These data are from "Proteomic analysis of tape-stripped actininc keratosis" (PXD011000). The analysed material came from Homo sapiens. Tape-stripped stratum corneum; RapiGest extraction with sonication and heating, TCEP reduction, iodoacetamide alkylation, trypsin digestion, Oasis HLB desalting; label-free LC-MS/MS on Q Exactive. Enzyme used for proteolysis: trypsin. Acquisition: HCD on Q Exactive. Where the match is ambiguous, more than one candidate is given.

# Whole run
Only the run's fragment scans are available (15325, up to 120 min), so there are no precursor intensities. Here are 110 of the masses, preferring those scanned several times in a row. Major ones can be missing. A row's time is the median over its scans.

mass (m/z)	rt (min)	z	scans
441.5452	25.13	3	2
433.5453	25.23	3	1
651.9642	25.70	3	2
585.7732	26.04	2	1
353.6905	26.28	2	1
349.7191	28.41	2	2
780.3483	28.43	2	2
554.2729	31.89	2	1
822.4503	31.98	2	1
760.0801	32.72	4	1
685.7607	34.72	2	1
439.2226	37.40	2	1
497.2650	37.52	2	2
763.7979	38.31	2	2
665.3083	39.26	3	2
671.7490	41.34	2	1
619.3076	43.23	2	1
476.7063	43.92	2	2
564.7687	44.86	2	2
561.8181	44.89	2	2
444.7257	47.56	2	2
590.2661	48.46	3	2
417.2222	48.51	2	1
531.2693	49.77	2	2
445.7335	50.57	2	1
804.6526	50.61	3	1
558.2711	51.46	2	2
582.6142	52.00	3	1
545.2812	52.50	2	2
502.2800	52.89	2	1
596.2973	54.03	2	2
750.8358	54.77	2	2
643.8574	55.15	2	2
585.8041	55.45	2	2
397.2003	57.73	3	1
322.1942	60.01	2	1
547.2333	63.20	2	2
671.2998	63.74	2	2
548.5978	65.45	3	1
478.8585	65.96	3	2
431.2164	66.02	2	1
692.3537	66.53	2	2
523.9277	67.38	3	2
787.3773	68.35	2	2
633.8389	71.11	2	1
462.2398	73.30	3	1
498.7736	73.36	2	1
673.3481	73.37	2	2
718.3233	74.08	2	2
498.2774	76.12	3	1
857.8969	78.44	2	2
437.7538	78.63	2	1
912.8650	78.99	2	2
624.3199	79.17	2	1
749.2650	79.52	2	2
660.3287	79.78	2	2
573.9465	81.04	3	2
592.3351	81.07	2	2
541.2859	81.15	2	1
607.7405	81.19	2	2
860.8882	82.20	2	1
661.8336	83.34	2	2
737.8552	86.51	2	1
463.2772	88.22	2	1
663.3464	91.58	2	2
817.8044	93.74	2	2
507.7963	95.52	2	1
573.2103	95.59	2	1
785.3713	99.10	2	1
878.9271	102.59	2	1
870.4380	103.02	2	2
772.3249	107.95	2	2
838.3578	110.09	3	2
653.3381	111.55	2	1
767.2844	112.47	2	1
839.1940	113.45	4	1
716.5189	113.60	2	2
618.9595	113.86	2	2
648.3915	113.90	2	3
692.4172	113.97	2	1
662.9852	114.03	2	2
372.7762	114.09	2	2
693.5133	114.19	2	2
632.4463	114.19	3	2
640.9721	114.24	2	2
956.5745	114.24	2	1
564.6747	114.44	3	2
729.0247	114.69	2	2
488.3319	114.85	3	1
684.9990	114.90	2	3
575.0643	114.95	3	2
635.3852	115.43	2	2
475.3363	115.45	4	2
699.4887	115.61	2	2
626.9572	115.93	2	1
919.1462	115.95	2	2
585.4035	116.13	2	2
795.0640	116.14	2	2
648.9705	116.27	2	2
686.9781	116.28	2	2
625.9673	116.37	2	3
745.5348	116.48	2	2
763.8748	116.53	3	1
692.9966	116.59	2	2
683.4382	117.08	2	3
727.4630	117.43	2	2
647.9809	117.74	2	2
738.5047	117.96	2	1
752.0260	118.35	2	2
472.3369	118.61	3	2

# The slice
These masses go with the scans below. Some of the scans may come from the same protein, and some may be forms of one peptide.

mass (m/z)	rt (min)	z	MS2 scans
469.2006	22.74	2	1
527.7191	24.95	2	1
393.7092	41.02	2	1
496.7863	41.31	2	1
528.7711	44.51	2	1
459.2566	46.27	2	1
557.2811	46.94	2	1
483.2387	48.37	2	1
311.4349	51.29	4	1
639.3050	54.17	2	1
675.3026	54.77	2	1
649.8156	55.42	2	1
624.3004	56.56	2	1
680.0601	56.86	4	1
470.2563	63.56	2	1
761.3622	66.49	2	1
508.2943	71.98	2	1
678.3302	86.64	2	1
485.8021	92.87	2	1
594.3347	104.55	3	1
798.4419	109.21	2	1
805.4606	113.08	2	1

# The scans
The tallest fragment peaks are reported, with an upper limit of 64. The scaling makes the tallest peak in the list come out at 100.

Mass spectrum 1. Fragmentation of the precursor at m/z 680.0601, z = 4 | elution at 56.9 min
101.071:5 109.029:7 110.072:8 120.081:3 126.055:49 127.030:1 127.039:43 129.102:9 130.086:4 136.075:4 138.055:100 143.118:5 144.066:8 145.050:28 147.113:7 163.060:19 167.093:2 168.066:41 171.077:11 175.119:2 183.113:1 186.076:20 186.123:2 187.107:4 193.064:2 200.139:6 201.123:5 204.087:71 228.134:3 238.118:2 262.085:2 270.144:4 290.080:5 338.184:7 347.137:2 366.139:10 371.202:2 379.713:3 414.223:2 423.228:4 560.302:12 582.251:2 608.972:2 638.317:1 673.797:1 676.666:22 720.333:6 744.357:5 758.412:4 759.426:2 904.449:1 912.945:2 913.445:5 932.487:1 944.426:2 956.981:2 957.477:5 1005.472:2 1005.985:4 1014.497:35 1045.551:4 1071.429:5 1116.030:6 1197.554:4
ID: DVRPIN(+892.32)VSSHC(+57.02)PSAGTK - good, 90%
Matched peaks: immonium H at 110.072, y1-H2O at 129.102, y1-NH3 at 130.086, ox HexNAc fragment at 138.055, ox HexNAc fragment at 144.066, y1 at 147.113, ox HexNAc-2H2O at 168.066, ox HexNAc-H2O at 186.076, a2 at 187.107, internal-IN-CO at 200.139, ox HexNAc at 204.087, internal-IN at 228.134, ox HexHexNAc at 366.139, b3 at 371.202, y6 at 560.302, Y0 3+ at 608.972, Y1 3+ at 676.666, y7 at 720.333, Y2 3+ at 744.357, Y0 2+ at 912.945, y9 at 944.426, Y1 2+ at 1014.497, Y2 2+ at 1116.030

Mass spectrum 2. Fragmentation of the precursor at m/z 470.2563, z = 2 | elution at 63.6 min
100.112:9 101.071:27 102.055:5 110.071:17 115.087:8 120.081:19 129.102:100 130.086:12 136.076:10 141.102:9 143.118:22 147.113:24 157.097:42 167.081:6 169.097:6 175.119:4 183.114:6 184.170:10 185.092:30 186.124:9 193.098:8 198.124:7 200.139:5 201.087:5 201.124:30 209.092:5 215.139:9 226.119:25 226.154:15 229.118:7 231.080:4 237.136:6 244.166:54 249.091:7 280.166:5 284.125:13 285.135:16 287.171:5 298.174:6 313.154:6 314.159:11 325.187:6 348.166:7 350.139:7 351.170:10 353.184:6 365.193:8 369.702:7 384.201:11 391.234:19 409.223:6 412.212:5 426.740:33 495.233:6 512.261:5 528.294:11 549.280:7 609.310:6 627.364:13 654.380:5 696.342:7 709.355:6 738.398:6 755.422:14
ID: SPQVHFPK - firm, 99%
Matched peaks: immonium Q at 101.071, immonium H at 110.071, immonium F at 120.081, y1-H2O at 129.102, y1-NH3 at 130.086, y1 at 147.113, a2 at 157.097, b2-H2O at 167.081, b2 at 185.092, y2-H2O at 226.154, y2 at 244.166, b3 at 313.154, internal-PQV at 325.187, internal-QVH at 365.193, y6-NH3 2+ at 369.702, internal-VHF at 384.201, y3 at 391.234, y7 2+ at 426.740, internal-QVHF at 512.261, y4 at 528.294, b5 at 549.280, y5 at 627.364, b6 at 696.342, y6-NH3 at 738.398, y6 at 755.422

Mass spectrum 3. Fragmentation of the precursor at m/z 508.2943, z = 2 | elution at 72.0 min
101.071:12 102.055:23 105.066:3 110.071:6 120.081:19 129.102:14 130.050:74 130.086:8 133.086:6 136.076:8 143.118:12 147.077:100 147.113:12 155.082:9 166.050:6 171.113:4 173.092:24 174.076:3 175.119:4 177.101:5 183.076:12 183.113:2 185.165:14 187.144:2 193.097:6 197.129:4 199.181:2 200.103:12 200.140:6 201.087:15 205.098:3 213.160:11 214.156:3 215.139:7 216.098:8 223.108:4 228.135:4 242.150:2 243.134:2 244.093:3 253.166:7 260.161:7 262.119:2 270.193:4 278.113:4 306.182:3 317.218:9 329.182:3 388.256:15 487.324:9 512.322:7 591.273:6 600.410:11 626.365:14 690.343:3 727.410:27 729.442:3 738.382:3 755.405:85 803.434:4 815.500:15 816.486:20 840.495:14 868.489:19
ID: AQSQ(+0.98)LVAGIK - fair, 80%; or AQ(+0.98)SQLVAGIK - speculative, 10%
These differ only in where the modification sits.
Matched peaks, assuming the first: immonium Q at 101.071, y1-H2O at 129.102, y1-NH3 at 130.086, y1 at 147.113, b2-NH3 at 183.076, b2 at 200.103, y3 at 317.218, y4 at 388.256, y5 at 487.324, y6 at 600.410, b8-H2O at 738.382, y8 at 816.486

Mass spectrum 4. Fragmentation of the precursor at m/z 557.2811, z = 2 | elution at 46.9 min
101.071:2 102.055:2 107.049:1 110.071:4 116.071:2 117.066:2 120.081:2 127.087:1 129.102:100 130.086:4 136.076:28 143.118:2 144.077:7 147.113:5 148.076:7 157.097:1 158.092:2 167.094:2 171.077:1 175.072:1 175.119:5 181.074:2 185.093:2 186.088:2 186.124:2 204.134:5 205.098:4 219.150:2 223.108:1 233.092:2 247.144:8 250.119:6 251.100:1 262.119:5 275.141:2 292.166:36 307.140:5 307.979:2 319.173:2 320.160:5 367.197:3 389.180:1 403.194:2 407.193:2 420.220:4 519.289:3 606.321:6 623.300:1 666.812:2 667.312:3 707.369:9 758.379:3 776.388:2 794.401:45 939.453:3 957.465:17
ID: (+57.02)-VYSTSVTGSR - good, 85%; or another sequence or form - speculative, 15%
Matched peaks: a1 at 129.102, immonium Y at 136.076, b1 at 157.097, y1-NH3 at 158.092, y1 at 175.119, a2 at 292.166, y3 at 319.173, b2 at 320.160, b3-H2O at 389.180, y4-NH3 at 403.194, b3 at 407.193, y4 at 420.220, y5 at 519.289, y6 at 606.321, y7 at 707.369, y8-H2O at 776.388, y8 at 794.401, y9 at 957.465

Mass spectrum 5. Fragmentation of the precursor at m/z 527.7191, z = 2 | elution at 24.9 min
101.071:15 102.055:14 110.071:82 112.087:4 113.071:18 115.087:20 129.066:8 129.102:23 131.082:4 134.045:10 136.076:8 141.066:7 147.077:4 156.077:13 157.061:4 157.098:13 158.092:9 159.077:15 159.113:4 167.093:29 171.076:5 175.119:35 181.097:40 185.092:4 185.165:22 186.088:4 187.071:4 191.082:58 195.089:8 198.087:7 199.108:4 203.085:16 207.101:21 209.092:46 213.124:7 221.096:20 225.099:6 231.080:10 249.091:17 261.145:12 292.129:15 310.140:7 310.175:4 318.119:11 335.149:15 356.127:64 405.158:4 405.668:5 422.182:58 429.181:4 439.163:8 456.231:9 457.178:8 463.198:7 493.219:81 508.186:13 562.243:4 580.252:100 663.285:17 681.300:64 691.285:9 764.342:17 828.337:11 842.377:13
ID: EPM(+15.99)TSASC(+57.02)R - firm, 99%
Matched peaks: a1 at 102.055, immonium R-NH3 at 112.087, internal-SA-CO at 131.082, internal-SA-H2O at 141.066, y1-NH3 at 158.092, internal-SA at 159.077, y1 at 175.119, a2 at 199.108, b2-H2O at 209.092, internal-M(+15.99)T-CO at 221.096, internal-M(+15.99)T-H2O at 231.080, internal-M(+15.99)T at 249.091, b3-CH4SO at 310.140, y2 at 335.149, b3-H2O at 356.127, y3-NH3 at 405.158, y7-H2O 2+ at 405.668, y3 at 422.182, b4-H2O at 457.178, y8 2+ at 463.198, y4 at 493.219, y5-H2O at 562.243, y5 at 580.252, y6-H2O at 663.285, y6 at 681.300, y7-CH4SO at 764.342, y7 at 828.337

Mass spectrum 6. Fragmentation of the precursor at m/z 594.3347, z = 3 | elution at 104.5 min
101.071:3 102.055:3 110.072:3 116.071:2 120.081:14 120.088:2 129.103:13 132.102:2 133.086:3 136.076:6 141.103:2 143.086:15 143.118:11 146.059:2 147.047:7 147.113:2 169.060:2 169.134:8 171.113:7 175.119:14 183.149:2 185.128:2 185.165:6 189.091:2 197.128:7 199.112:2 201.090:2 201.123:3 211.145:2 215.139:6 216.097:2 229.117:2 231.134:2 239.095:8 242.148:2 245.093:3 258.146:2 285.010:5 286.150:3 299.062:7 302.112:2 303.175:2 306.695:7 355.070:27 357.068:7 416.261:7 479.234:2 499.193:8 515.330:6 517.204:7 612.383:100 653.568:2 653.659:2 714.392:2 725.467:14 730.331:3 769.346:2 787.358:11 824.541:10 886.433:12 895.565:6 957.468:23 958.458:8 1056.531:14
ID: KEQTAD(+57.02)GVAVIPVLQR - tentative, 50%; or KE(+57.02)QTADGVAVIPVLQR - speculative, 15%; or another sequence or form - speculative, 35%
These differ only in where the modification sits.
Matched peaks, assuming the first: immonium Q at 101.071, immonium E at 102.055, internal-VA-CO at 143.118, internal-PV-CO at 169.134, internal-VA at 171.113, y1 at 175.119, internal-IP-CO at 183.149, internal-PV at 197.128, internal-IP at 211.145, internal-LQ at 242.148, b2 at 258.146, y2-NH3 at 286.150, y2 at 303.175, y5 2+ at 306.695, y3 at 416.261, b9 2+ at 479.234, y4 at 515.330, y5 at 612.383, y6 at 725.467, b6 at 730.331, b7-H2O at 769.346, b7 at 787.358, y7 at 824.541, b8 at 886.433, y8 at 895.565, b9 at 957.468, b10 at 1056.531

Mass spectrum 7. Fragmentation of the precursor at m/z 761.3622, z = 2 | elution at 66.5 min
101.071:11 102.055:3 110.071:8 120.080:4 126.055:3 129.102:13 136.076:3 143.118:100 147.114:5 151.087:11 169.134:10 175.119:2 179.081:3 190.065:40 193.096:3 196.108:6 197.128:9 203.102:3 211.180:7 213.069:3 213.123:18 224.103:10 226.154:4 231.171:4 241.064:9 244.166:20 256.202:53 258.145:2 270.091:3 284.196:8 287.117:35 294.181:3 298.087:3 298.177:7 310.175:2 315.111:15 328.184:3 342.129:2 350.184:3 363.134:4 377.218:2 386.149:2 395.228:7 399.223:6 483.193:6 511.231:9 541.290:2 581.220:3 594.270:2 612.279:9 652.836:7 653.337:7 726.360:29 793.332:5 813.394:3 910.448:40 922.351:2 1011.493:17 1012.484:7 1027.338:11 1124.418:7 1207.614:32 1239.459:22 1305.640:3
ID: (+57.02)-C(+57.02)PPVTPSPPC(+57.02)QPK - good, 90%
Matched peaks: immonium Q at 101.071, y1-H2O at 129.102, y1 at 147.114, a1 at 190.065, y2-H2O at 226.154, y2 at 244.166, a2 at 287.117, internal-PPV at 294.181, internal-PVT at 298.177, b2 at 315.111, internal-PC(+57.02)Q at 386.149, internal-PPVT at 395.228, b4 at 511.231, b5-H2O at 594.270, b5 at 612.279, y12 2+ at 652.836, y12 2+ 13C at 653.337, y6 at 726.360, y7 at 813.394, y8 at 910.448, y9 at 1011.493, y11 at 1207.614

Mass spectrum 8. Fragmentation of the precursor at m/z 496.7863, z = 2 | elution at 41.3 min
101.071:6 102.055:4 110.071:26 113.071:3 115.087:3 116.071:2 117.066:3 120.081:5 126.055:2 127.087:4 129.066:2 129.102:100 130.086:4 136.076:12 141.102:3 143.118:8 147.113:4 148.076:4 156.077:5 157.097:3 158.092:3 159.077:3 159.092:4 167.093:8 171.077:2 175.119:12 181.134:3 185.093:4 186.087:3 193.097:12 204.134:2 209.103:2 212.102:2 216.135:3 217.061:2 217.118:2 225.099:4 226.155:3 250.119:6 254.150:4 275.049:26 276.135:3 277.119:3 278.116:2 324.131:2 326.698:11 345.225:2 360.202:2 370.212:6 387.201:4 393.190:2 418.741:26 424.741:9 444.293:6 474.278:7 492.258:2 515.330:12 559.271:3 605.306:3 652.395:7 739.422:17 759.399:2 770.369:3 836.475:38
ID: (+57.02)-VPSHAVVAR - good, 85%; or another sequence or form - speculative, 15%
Matched peaks: immonium H at 110.071, a1 at 129.102, b1 at 157.097, y1-NH3 at 158.092, y1 at 175.119, internal-PS at 185.093, internal-HA at 209.103, internal-SH at 225.099, a2 at 226.155, b2 at 254.150, y6 2+ at 326.698, y3 at 345.225, y7 2+ at 370.212, internal-PSHA at 393.190, y8 2+ at 418.741, y4 at 444.293, internal-PSHAV at 492.258, y5 at 515.330, y6 at 652.395, y7 at 739.422, y8 at 836.475

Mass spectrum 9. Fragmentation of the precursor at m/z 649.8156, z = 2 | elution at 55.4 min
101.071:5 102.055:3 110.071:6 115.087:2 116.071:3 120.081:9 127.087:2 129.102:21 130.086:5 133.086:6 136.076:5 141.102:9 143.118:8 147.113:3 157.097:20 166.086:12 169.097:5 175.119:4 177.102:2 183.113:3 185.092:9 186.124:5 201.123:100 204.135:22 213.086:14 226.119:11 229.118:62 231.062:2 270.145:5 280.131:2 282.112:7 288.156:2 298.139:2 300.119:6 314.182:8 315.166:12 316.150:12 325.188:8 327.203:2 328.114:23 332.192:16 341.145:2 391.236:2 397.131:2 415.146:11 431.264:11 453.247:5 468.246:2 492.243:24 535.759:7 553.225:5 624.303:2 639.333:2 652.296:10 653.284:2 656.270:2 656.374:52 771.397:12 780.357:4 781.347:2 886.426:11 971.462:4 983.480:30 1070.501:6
ID: none found

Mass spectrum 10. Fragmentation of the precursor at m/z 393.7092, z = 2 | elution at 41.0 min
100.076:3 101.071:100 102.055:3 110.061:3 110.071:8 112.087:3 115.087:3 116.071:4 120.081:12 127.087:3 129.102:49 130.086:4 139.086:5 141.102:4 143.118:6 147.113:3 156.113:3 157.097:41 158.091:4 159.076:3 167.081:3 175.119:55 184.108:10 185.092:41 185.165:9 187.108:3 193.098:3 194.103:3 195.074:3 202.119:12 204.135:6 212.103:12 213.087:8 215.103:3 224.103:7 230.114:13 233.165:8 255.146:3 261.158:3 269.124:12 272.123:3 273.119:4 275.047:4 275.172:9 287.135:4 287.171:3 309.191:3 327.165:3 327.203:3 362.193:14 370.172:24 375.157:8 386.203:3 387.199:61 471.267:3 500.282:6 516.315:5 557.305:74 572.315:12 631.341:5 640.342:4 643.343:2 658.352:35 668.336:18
ID: (+57.02)-ATGIPDR - good, 85%; or another sequence or form - speculative, 15%
Matched peaks: a1 at 101.071, immonium R-NH3 at 112.087, y1-NH3 at 158.091, internal-TG at 159.076, y1 at 175.119, internal-PD-CO at 185.092, a2 at 202.119, b2-H2O at 212.103, internal-PD at 213.087, b2 at 230.114, b3-H2O at 269.124, y2-NH3 at 273.119, b3 at 287.135, y3-NH3 at 370.172, y3 at 387.199, y4 at 500.282, y5 at 557.305, y6-H2O at 640.342, y6 at 658.352

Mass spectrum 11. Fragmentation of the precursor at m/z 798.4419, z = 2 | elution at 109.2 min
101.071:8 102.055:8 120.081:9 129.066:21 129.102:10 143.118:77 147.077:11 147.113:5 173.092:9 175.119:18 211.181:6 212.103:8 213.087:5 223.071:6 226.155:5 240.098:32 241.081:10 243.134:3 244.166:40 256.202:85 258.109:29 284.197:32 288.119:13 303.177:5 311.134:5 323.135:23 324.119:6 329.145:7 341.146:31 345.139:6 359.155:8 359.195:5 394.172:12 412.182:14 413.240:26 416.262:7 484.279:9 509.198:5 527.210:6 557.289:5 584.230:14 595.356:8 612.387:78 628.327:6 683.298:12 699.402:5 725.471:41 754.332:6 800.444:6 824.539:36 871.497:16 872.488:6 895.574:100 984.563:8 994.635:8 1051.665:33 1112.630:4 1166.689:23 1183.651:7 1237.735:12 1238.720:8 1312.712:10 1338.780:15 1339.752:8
ID: EQTADGVAVIPVLQR - firm, 99%
Matched peaks: immonium Q at 101.071, a1 at 102.055, internal-TA at 173.092, y1 at 175.119, b2-H2O at 240.098, b2-NH3 at 241.081, b2 at 258.109, internal-AVI at 284.197, internal-TAD at 288.119, y2 at 303.177, b3-H2O at 341.146, internal-TADG at 345.139, b3 at 359.155, b4-H2O at 412.182, y3 at 416.262, b5-H2O at 527.210, b6-H2O at 584.230, y5-NH3 at 595.356, y5 at 612.387, b7-H2O at 683.298, y6 at 725.471, b8-H2O at 754.332, y7 at 824.539, y8 at 895.574, y9 at 994.635, y10 at 1051.665, y11 at 1166.689, y12 at 1237.735, y13 at 1338.780

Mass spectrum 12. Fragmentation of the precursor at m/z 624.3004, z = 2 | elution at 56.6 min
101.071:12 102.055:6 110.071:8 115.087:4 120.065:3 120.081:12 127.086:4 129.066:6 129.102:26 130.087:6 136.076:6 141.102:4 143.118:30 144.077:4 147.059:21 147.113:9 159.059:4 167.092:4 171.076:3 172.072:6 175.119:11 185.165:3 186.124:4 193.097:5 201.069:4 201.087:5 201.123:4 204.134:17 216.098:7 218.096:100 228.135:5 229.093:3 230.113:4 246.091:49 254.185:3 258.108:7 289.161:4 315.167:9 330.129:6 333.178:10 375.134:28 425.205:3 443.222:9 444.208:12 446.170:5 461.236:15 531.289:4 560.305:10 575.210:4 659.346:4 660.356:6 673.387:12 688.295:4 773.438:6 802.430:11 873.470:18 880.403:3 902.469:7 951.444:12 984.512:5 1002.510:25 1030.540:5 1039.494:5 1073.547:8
ID: (+43.01)-MAEAELVQEGK - good, 85%; or another sequence or form - speculative, 15%
Matched peaks: immonium Q at 101.071, immonium E at 102.055, y1-H2O at 129.102, y1-NH3 at 130.087, a1 at 147.059, y1 at 147.113, y2-H2O at 186.124, internal-AE at 201.087, y2 at 204.134, a2 at 218.096, internal-VQ at 228.135, internal-QE-CO at 230.113, b2 at 246.091, internal-QE at 258.108, y3-H2O at 315.167, internal-EAE at 330.129, y3 at 333.178, b3 at 375.134, y4-H2O at 443.222, y4-NH3 at 444.208, b4 at 446.170, y4 at 461.236, y5 at 560.305, b5 at 575.210, y6 at 673.387, b6 at 688.295, y7 at 802.430, y8 at 873.470, y9 at 1002.510, y10 at 1073.547

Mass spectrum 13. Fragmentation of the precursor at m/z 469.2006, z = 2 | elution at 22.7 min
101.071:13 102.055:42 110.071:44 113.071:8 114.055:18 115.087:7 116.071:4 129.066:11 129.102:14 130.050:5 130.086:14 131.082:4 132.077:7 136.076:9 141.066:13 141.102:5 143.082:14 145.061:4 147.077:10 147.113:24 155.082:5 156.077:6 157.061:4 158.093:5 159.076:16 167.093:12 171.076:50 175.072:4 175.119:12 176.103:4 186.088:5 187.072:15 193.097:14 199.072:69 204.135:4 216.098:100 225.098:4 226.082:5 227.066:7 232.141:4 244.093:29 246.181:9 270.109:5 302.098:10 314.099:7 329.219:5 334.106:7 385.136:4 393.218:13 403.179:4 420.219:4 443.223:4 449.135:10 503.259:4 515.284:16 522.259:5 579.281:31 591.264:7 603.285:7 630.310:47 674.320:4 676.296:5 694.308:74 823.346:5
ID: unknown

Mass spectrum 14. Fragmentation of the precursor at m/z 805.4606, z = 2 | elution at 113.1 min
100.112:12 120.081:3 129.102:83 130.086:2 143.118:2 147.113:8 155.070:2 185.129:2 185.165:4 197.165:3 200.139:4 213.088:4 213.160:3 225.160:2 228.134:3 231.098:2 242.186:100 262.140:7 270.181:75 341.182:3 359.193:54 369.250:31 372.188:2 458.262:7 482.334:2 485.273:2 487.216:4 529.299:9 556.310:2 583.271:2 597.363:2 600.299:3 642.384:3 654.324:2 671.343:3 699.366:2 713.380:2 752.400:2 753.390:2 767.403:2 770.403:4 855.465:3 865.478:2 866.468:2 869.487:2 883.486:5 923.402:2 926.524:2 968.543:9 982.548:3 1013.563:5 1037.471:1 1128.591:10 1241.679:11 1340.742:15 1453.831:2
ID: (+57.02)-VLVLDSGNLIAVPDK - good, 85%; or another sequence or form - speculative, 15%
Matched peaks: a1 at 129.102, y1-NH3 at 130.086, y1 at 147.113, internal-IA at 185.129, internal-LV-CO at 185.165, internal-NL-CO at 200.139, internal-PD at 213.088, internal-LV at 213.160, internal-NL at 228.134, a2 at 242.186, y2 at 262.140, b2 at 270.181, y3-H2O at 341.182, y3 at 359.193, b3 at 369.250, internal-SGNL at 372.188, y4 at 458.262, b4 at 482.334, y5 at 529.299, b5 at 597.363, y6 at 642.384, b8 at 855.465, y9 at 926.524, b9 at 968.543, y10 at 1013.563, y11 at 1128.591, y12 at 1241.679, y13 at 1340.742, y14 at 1453.831

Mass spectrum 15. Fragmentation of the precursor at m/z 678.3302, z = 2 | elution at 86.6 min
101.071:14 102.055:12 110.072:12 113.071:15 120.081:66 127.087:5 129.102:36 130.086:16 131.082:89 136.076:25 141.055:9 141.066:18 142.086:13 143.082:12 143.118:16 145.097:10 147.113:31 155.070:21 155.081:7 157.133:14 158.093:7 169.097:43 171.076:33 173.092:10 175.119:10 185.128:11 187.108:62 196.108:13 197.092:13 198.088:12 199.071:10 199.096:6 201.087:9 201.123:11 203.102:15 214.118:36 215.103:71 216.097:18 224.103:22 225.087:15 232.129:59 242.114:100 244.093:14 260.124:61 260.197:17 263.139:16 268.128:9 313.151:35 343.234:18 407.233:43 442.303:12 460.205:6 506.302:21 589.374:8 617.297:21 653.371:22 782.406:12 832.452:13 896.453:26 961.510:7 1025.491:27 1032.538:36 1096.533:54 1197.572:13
ID: (+57.02)-TTAENEFVM(+15.99)LK - fair, 80%; or another sequence or form - speculative, 20%
Matched peaks: immonium E at 102.055, immonium F at 120.081, y1-H2O at 129.102, y1-NH3 at 130.086, a1 at 131.082, internal-TA-CO at 145.097, y1 at 147.113, internal-TA-H2O at 155.081, internal-TA at 173.092, internal-AE at 201.087, internal-EN-CO at 216.097, a2 at 232.129, b2-H2O at 242.114, internal-EN at 244.093, b2 at 260.124, y2 at 260.197, b3-H2O at 313.151, y3-CH4SO at 343.234, y3 at 407.233, y4-CH4SO at 442.303, b4 at 460.205, y4 at 506.302, y5-CH4SO at 589.374, y5 at 653.371, y6 at 782.406, y7-CH4SO at 832.452, y7 at 896.453, y8 at 1025.491, y9-CH4SO at 1032.538, y9 at 1096.533, y10 at 1197.572

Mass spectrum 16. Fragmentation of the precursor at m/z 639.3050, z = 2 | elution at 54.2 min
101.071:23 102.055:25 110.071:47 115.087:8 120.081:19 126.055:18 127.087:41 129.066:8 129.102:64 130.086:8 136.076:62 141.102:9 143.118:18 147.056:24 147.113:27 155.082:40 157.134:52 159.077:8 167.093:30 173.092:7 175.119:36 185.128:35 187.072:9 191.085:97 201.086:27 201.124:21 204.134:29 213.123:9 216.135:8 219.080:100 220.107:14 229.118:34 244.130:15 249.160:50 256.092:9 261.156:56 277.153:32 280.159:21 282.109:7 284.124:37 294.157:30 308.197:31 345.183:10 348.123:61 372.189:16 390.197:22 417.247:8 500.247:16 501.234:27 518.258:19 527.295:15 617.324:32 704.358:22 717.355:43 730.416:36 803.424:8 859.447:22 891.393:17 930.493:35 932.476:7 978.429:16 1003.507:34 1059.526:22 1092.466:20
ID: M(+15.99)AEAELVQE(+57.02)GK - fair, 65%; or another sequence or form - speculative, 35%
Matched peaks: immonium Q at 101.071, immonium E at 102.055, y1-H2O at 129.102, y1-NH3 at 130.086, y1 at 147.113, b2-CH4SO at 155.082, a2 at 191.085, y2 at 204.134, b2 at 219.080, b3-CH4SO at 284.124, b3 at 348.123, y3-H2O at 372.189, y3 at 390.197, y4-H2O at 500.247, y4-NH3 at 501.234, y4 at 518.258, y5 at 617.324, y6 at 730.416, y7 at 859.447, y8 at 930.493, y9 at 1059.526

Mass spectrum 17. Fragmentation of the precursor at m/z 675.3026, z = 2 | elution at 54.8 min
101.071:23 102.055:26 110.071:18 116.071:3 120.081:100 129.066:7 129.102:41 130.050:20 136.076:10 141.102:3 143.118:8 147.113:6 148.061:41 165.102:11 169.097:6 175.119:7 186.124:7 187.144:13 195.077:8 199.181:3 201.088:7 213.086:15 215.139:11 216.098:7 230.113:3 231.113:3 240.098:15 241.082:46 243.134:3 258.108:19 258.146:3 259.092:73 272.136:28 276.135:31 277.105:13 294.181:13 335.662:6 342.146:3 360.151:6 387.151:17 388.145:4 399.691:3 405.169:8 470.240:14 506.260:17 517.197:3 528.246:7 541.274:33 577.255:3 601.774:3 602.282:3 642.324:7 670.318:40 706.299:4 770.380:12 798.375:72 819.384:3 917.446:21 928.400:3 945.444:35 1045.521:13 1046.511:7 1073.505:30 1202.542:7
ID: RDPTAEQFQEE - firm, 99%
Matched peaks: immonium Q at 101.071, immonium E at 102.055, immonium F at 120.081, y1-H2O at 130.050, y1 at 148.061, internal-AE at 201.088, internal-DP at 213.086, internal-EQ-CO at 230.113, internal-EQ-H2O at 240.098, internal-EQ at 258.108, y2-H2O at 259.092, b2 at 272.136, internal-QF at 276.135, y2 at 277.105, b6 2+ at 335.662, y3-H2O at 387.151, b7 2+ at 399.691, b4 at 470.240, b9-H2O 2+ at 528.246, b5 at 541.274, b10 2+ at 601.774, a6 at 642.324, b6 at 670.318, a7 at 770.380, b7 at 798.375, a8 at 917.446, b8 at 945.444, b9 at 1073.505, b10 at 1202.542

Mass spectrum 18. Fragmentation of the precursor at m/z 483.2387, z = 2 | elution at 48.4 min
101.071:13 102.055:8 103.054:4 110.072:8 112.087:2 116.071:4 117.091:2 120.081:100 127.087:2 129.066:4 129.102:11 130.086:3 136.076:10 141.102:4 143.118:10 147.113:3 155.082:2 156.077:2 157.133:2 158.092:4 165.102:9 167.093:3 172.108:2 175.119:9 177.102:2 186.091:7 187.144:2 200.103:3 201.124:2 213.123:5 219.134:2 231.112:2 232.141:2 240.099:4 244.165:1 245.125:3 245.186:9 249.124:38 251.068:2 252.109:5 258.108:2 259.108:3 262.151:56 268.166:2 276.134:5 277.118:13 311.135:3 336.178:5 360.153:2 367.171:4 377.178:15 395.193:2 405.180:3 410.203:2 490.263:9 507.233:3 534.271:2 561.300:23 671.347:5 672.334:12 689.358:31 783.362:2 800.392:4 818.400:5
ID: FQ(+0.98)QAIDSR - firm, 99%
Matched peaks: immonium Q at 101.071, immonium R-NH3 at 112.087, immonium F at 120.081, y1-NH3 at 158.092, internal-QA-CO at 172.108, y1 at 175.119, internal-QA at 200.103, y2-NH3 at 245.125, a2 at 249.124, internal-Q(+0.98)Q at 258.108, b2-H2O at 259.108, y2 at 262.151, b2 at 277.118, y6-H2O 2+ at 336.178, y3-NH3 at 360.153, y3 at 377.178, b3 at 405.180, y4 at 490.263, y5 at 561.300, y6-H2O at 671.347, y6-NH3 at 672.334, y6 at 689.358, y7-H2O at 800.392, y7 at 818.400

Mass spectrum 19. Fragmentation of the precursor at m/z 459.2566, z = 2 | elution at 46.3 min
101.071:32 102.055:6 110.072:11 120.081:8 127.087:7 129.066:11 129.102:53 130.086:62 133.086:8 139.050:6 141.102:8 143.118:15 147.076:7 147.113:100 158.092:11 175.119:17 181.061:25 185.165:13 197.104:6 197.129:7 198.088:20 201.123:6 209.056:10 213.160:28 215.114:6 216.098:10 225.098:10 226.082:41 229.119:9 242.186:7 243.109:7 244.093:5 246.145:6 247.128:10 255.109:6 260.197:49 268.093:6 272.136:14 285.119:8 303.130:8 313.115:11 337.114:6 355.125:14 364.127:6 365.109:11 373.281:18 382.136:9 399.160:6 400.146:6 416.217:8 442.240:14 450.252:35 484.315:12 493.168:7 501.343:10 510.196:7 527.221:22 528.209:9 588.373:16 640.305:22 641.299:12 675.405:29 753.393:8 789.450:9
ID: QNSSQLLK - firm, 99%
Matched peaks: a1 at 101.071, y1-H2O at 129.102, y1-NH3 at 130.086, y1 at 147.113, internal-SQ-H2O at 198.088, a2 at 215.114, internal-SQ at 216.098, b2-H2O at 225.098, b2-NH3 at 226.082, y2-H2O at 242.186, b2 at 243.109, y2 at 260.197, internal-SSQ-H2O at 285.119, internal-SSQ at 303.130, b3-NH3 at 313.115, y3 at 373.281, b4-H2O at 399.160, b4-NH3 at 400.146, internal-SSQL at 416.217, precursor-H2O 2+ at 450.252, y4-NH3 at 484.315, y4 at 501.343, b5-H2O at 527.221, b5-NH3 at 528.209, y5 at 588.373, b6-H2O at 640.305, y6 at 675.405, b7-H2O at 753.393, y7 at 789.450

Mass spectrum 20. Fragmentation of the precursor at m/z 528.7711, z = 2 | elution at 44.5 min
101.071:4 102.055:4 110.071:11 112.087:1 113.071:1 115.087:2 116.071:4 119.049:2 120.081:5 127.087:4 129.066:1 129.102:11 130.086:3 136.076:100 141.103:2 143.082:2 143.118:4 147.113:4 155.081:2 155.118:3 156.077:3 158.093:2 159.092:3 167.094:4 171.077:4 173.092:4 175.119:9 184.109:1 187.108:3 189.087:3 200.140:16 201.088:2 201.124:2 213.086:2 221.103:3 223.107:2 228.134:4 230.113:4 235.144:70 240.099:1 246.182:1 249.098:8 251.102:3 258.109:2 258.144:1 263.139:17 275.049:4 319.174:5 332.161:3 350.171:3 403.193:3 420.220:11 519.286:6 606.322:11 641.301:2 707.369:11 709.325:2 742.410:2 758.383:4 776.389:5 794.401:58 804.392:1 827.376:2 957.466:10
Against scan 4, this peptide measures about 57.02 Da lighter. Recurring here: that scan's y1, y3, y4, y5, y6, y7, y8 and y9. Moved by the same mass: that scan's b2 to 263.139, b3 to 350.171.
ID: VYSTSVTGSR - firm, 99%
Matched peaks: immonium R-NH3 at 112.087, immonium Y at 136.076, y1-NH3 at 158.093, internal-ST-H2O at 171.077, y1 at 175.119, internal-SV at 187.108, internal-ST at 189.087, internal-VT at 201.124, internal-YS-CO at 223.107, a2 at 235.144, internal-YS at 251.102, internal-VTG at 258.144, b2 at 263.139, y3 at 319.174, b3-H2O at 332.161, b3 at 350.171, y4-NH3 at 403.193, y4 at 420.220, y5 at 519.286, y6 at 606.322, y7 at 707.369, y8-H2O at 776.389, y8 at 794.401, y9 at 957.466

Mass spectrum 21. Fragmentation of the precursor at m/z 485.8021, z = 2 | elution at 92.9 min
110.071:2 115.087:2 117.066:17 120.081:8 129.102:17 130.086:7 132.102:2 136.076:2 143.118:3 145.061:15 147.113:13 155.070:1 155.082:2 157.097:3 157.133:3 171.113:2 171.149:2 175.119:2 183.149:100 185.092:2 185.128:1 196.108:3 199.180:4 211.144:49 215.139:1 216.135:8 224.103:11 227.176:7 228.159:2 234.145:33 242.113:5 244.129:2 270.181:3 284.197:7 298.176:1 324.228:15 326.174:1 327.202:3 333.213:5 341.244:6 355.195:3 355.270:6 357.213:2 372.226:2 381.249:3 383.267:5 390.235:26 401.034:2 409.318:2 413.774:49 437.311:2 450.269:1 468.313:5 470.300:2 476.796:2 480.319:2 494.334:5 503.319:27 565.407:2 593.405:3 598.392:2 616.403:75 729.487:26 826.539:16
ID: GSPILLGVSK - firm, 99%
Matched peaks: a2 at 117.066, y1-H2O at 129.102, y1-NH3 at 130.086, internal-LG-CO at 143.118, b2 at 145.061, y1 at 147.113, internal-GV at 157.097, internal-LG at 171.113, internal-PI-CO at 183.149, internal-SP at 185.092, internal-IL-CO at 199.180, internal-PI at 211.144, y2-H2O at 216.135, b3-H2O at 224.103, internal-IL at 227.176, y2 at 234.145, b3 at 242.113, internal-GVS at 244.129, internal-LGV at 270.181, internal-LLG at 284.197, internal-SPI at 298.176, internal-PIL at 324.228, a4 at 327.202, y3 at 333.213, b4 at 355.195, internal-LGVS at 357.213, y4-H2O at 372.226, internal-LLGV at 383.267, y4 at 390.235, y8 2+ at 413.774, internal-PILL at 437.311, b5-H2O at 450.269, precursor-H2O 2+ at 476.796, internal-PILLG at 494.334, y5 at 503.319, internal-PILLGV at 593.405, y6-H2O at 598.392, y6 at 616.403, y7 at 729.487, y8 at 826.539

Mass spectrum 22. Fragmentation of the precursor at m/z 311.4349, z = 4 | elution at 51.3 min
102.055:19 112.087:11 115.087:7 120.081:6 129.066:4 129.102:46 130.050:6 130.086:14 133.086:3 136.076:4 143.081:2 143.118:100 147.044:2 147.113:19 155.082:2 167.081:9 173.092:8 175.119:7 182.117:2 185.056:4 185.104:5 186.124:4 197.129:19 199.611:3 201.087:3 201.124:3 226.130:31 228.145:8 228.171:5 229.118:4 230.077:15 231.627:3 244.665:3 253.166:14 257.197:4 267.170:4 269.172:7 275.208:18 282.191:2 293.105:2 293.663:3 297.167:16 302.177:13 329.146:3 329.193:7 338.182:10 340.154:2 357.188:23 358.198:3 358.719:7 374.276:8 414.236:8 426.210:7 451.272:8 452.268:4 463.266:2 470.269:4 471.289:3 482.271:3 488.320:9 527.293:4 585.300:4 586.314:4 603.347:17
ID: (+57.02)-LRAEIDNVKK - tentative, 55%; or LRAE(+57.02)IDNVKK - speculative, 10%; or another sequence or form - speculative, 35%
These differ only in where the modification sits.
Matched peaks, assuming the first: immonium E at 102.055, immonium R-NH3 at 112.087, y1-H2O at 129.102, y1-NH3 at 130.086, a1 at 143.118, y1 at 147.113, y4 2+ at 244.665, y2-H2O at 257.197, y2 at 275.208, y5-NH3 2+ at 293.663, y5 2+ at 302.177, internal-DNV at 329.146, internal-RAE at 357.188, y6 2+ at 358.719, y3 at 374.276, y7-H2O 2+ at 414.236, internal-RAEI at 470.269, y4-NH3 at 471.289, y4 at 488.320, b4 at 527.293, y5 at 603.347

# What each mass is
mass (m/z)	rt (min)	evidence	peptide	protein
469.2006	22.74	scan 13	unknown	-
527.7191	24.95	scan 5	EPM(+15.99)TSASC(+57.02)R	SLURP1
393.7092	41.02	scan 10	(+57.02)-ATGIPDR	IGKV3-20 (or a close relative)
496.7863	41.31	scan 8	(+57.02)-VPSHAVVAR	LTF
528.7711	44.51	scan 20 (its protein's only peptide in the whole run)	VYSTSVTGSR	SH3BGRL3 (rests on one peptide)
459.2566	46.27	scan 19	QNSSQLLK	CST6
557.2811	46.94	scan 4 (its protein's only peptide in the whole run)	(+57.02)-VYSTSVTGSR	SH3BGRL3 (rests on one peptide)
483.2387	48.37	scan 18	FQ(+0.98)QAIDSR	CASP14
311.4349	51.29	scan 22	(+57.02)-LRAEIDNVKK (uncertain)	KRT5 (or a close relative), if the peptide is right
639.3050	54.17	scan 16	M(+15.99)AEAELVQE(+57.02)GK (uncertain)	CASP14, if the peptide is right
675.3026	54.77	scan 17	RDPTAEQFQEE	CASP14
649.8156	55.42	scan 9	unknown	-
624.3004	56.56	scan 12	(+43.01)-MAEAELVQEGK	CASP14
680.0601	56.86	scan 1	DVRPIN(+892.32)VSSHC(+57.02)PSAGTK	KLK5
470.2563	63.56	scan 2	SPQVHFPK	KLK5
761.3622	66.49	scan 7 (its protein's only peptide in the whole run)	(+57.02)-C(+57.02)PPVTPSPPC(+57.02)QPK	SPRR2E (or a close relative) (rests on one peptide)
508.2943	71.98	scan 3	AQSQ(+0.98)LVAGIK (site uncertain)	CST6
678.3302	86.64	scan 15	(+57.02)-TTAENEFVM(+15.99)LK (uncertain)	KRT5 (or a close relative), if the peptide is right
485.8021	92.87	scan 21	GSPILLGVSK	IL37
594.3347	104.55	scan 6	KEQTAD(+57.02)GVAVIPVLQR (uncertain)	NUDT5, if the peptide is right
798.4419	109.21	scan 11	EQTADGVAVIPVLQR	NUDT5
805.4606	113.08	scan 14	(+57.02)-VLVLDSGNLIAVPDK	IL37

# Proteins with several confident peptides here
- Scans 1 and 2: 2 peptides of Kallikrein-5 (KLK5, Q9Y337). These scans cover residues 168-184 and 195-202 of its 293 residues.
- Scans 3 and 19: 2 peptides of Cystatin-M (CST6, Q15828). These scans cover residues 77-86 and 136-143 of its 149 residues.
- Scans 12, 17 and 18: 3 peptides of Caspase-14 (CASP14, P31944). These scans cover residues 54-64, 68-75 and 213-223 of its 242 residues. Scan 16 may belong here too.
- Scans 14 and 21: 2 peptides of Interleukin-37 (IL37, Q9NZH6). These scans cover residues 69-83 and 106-115 of its 218 residues.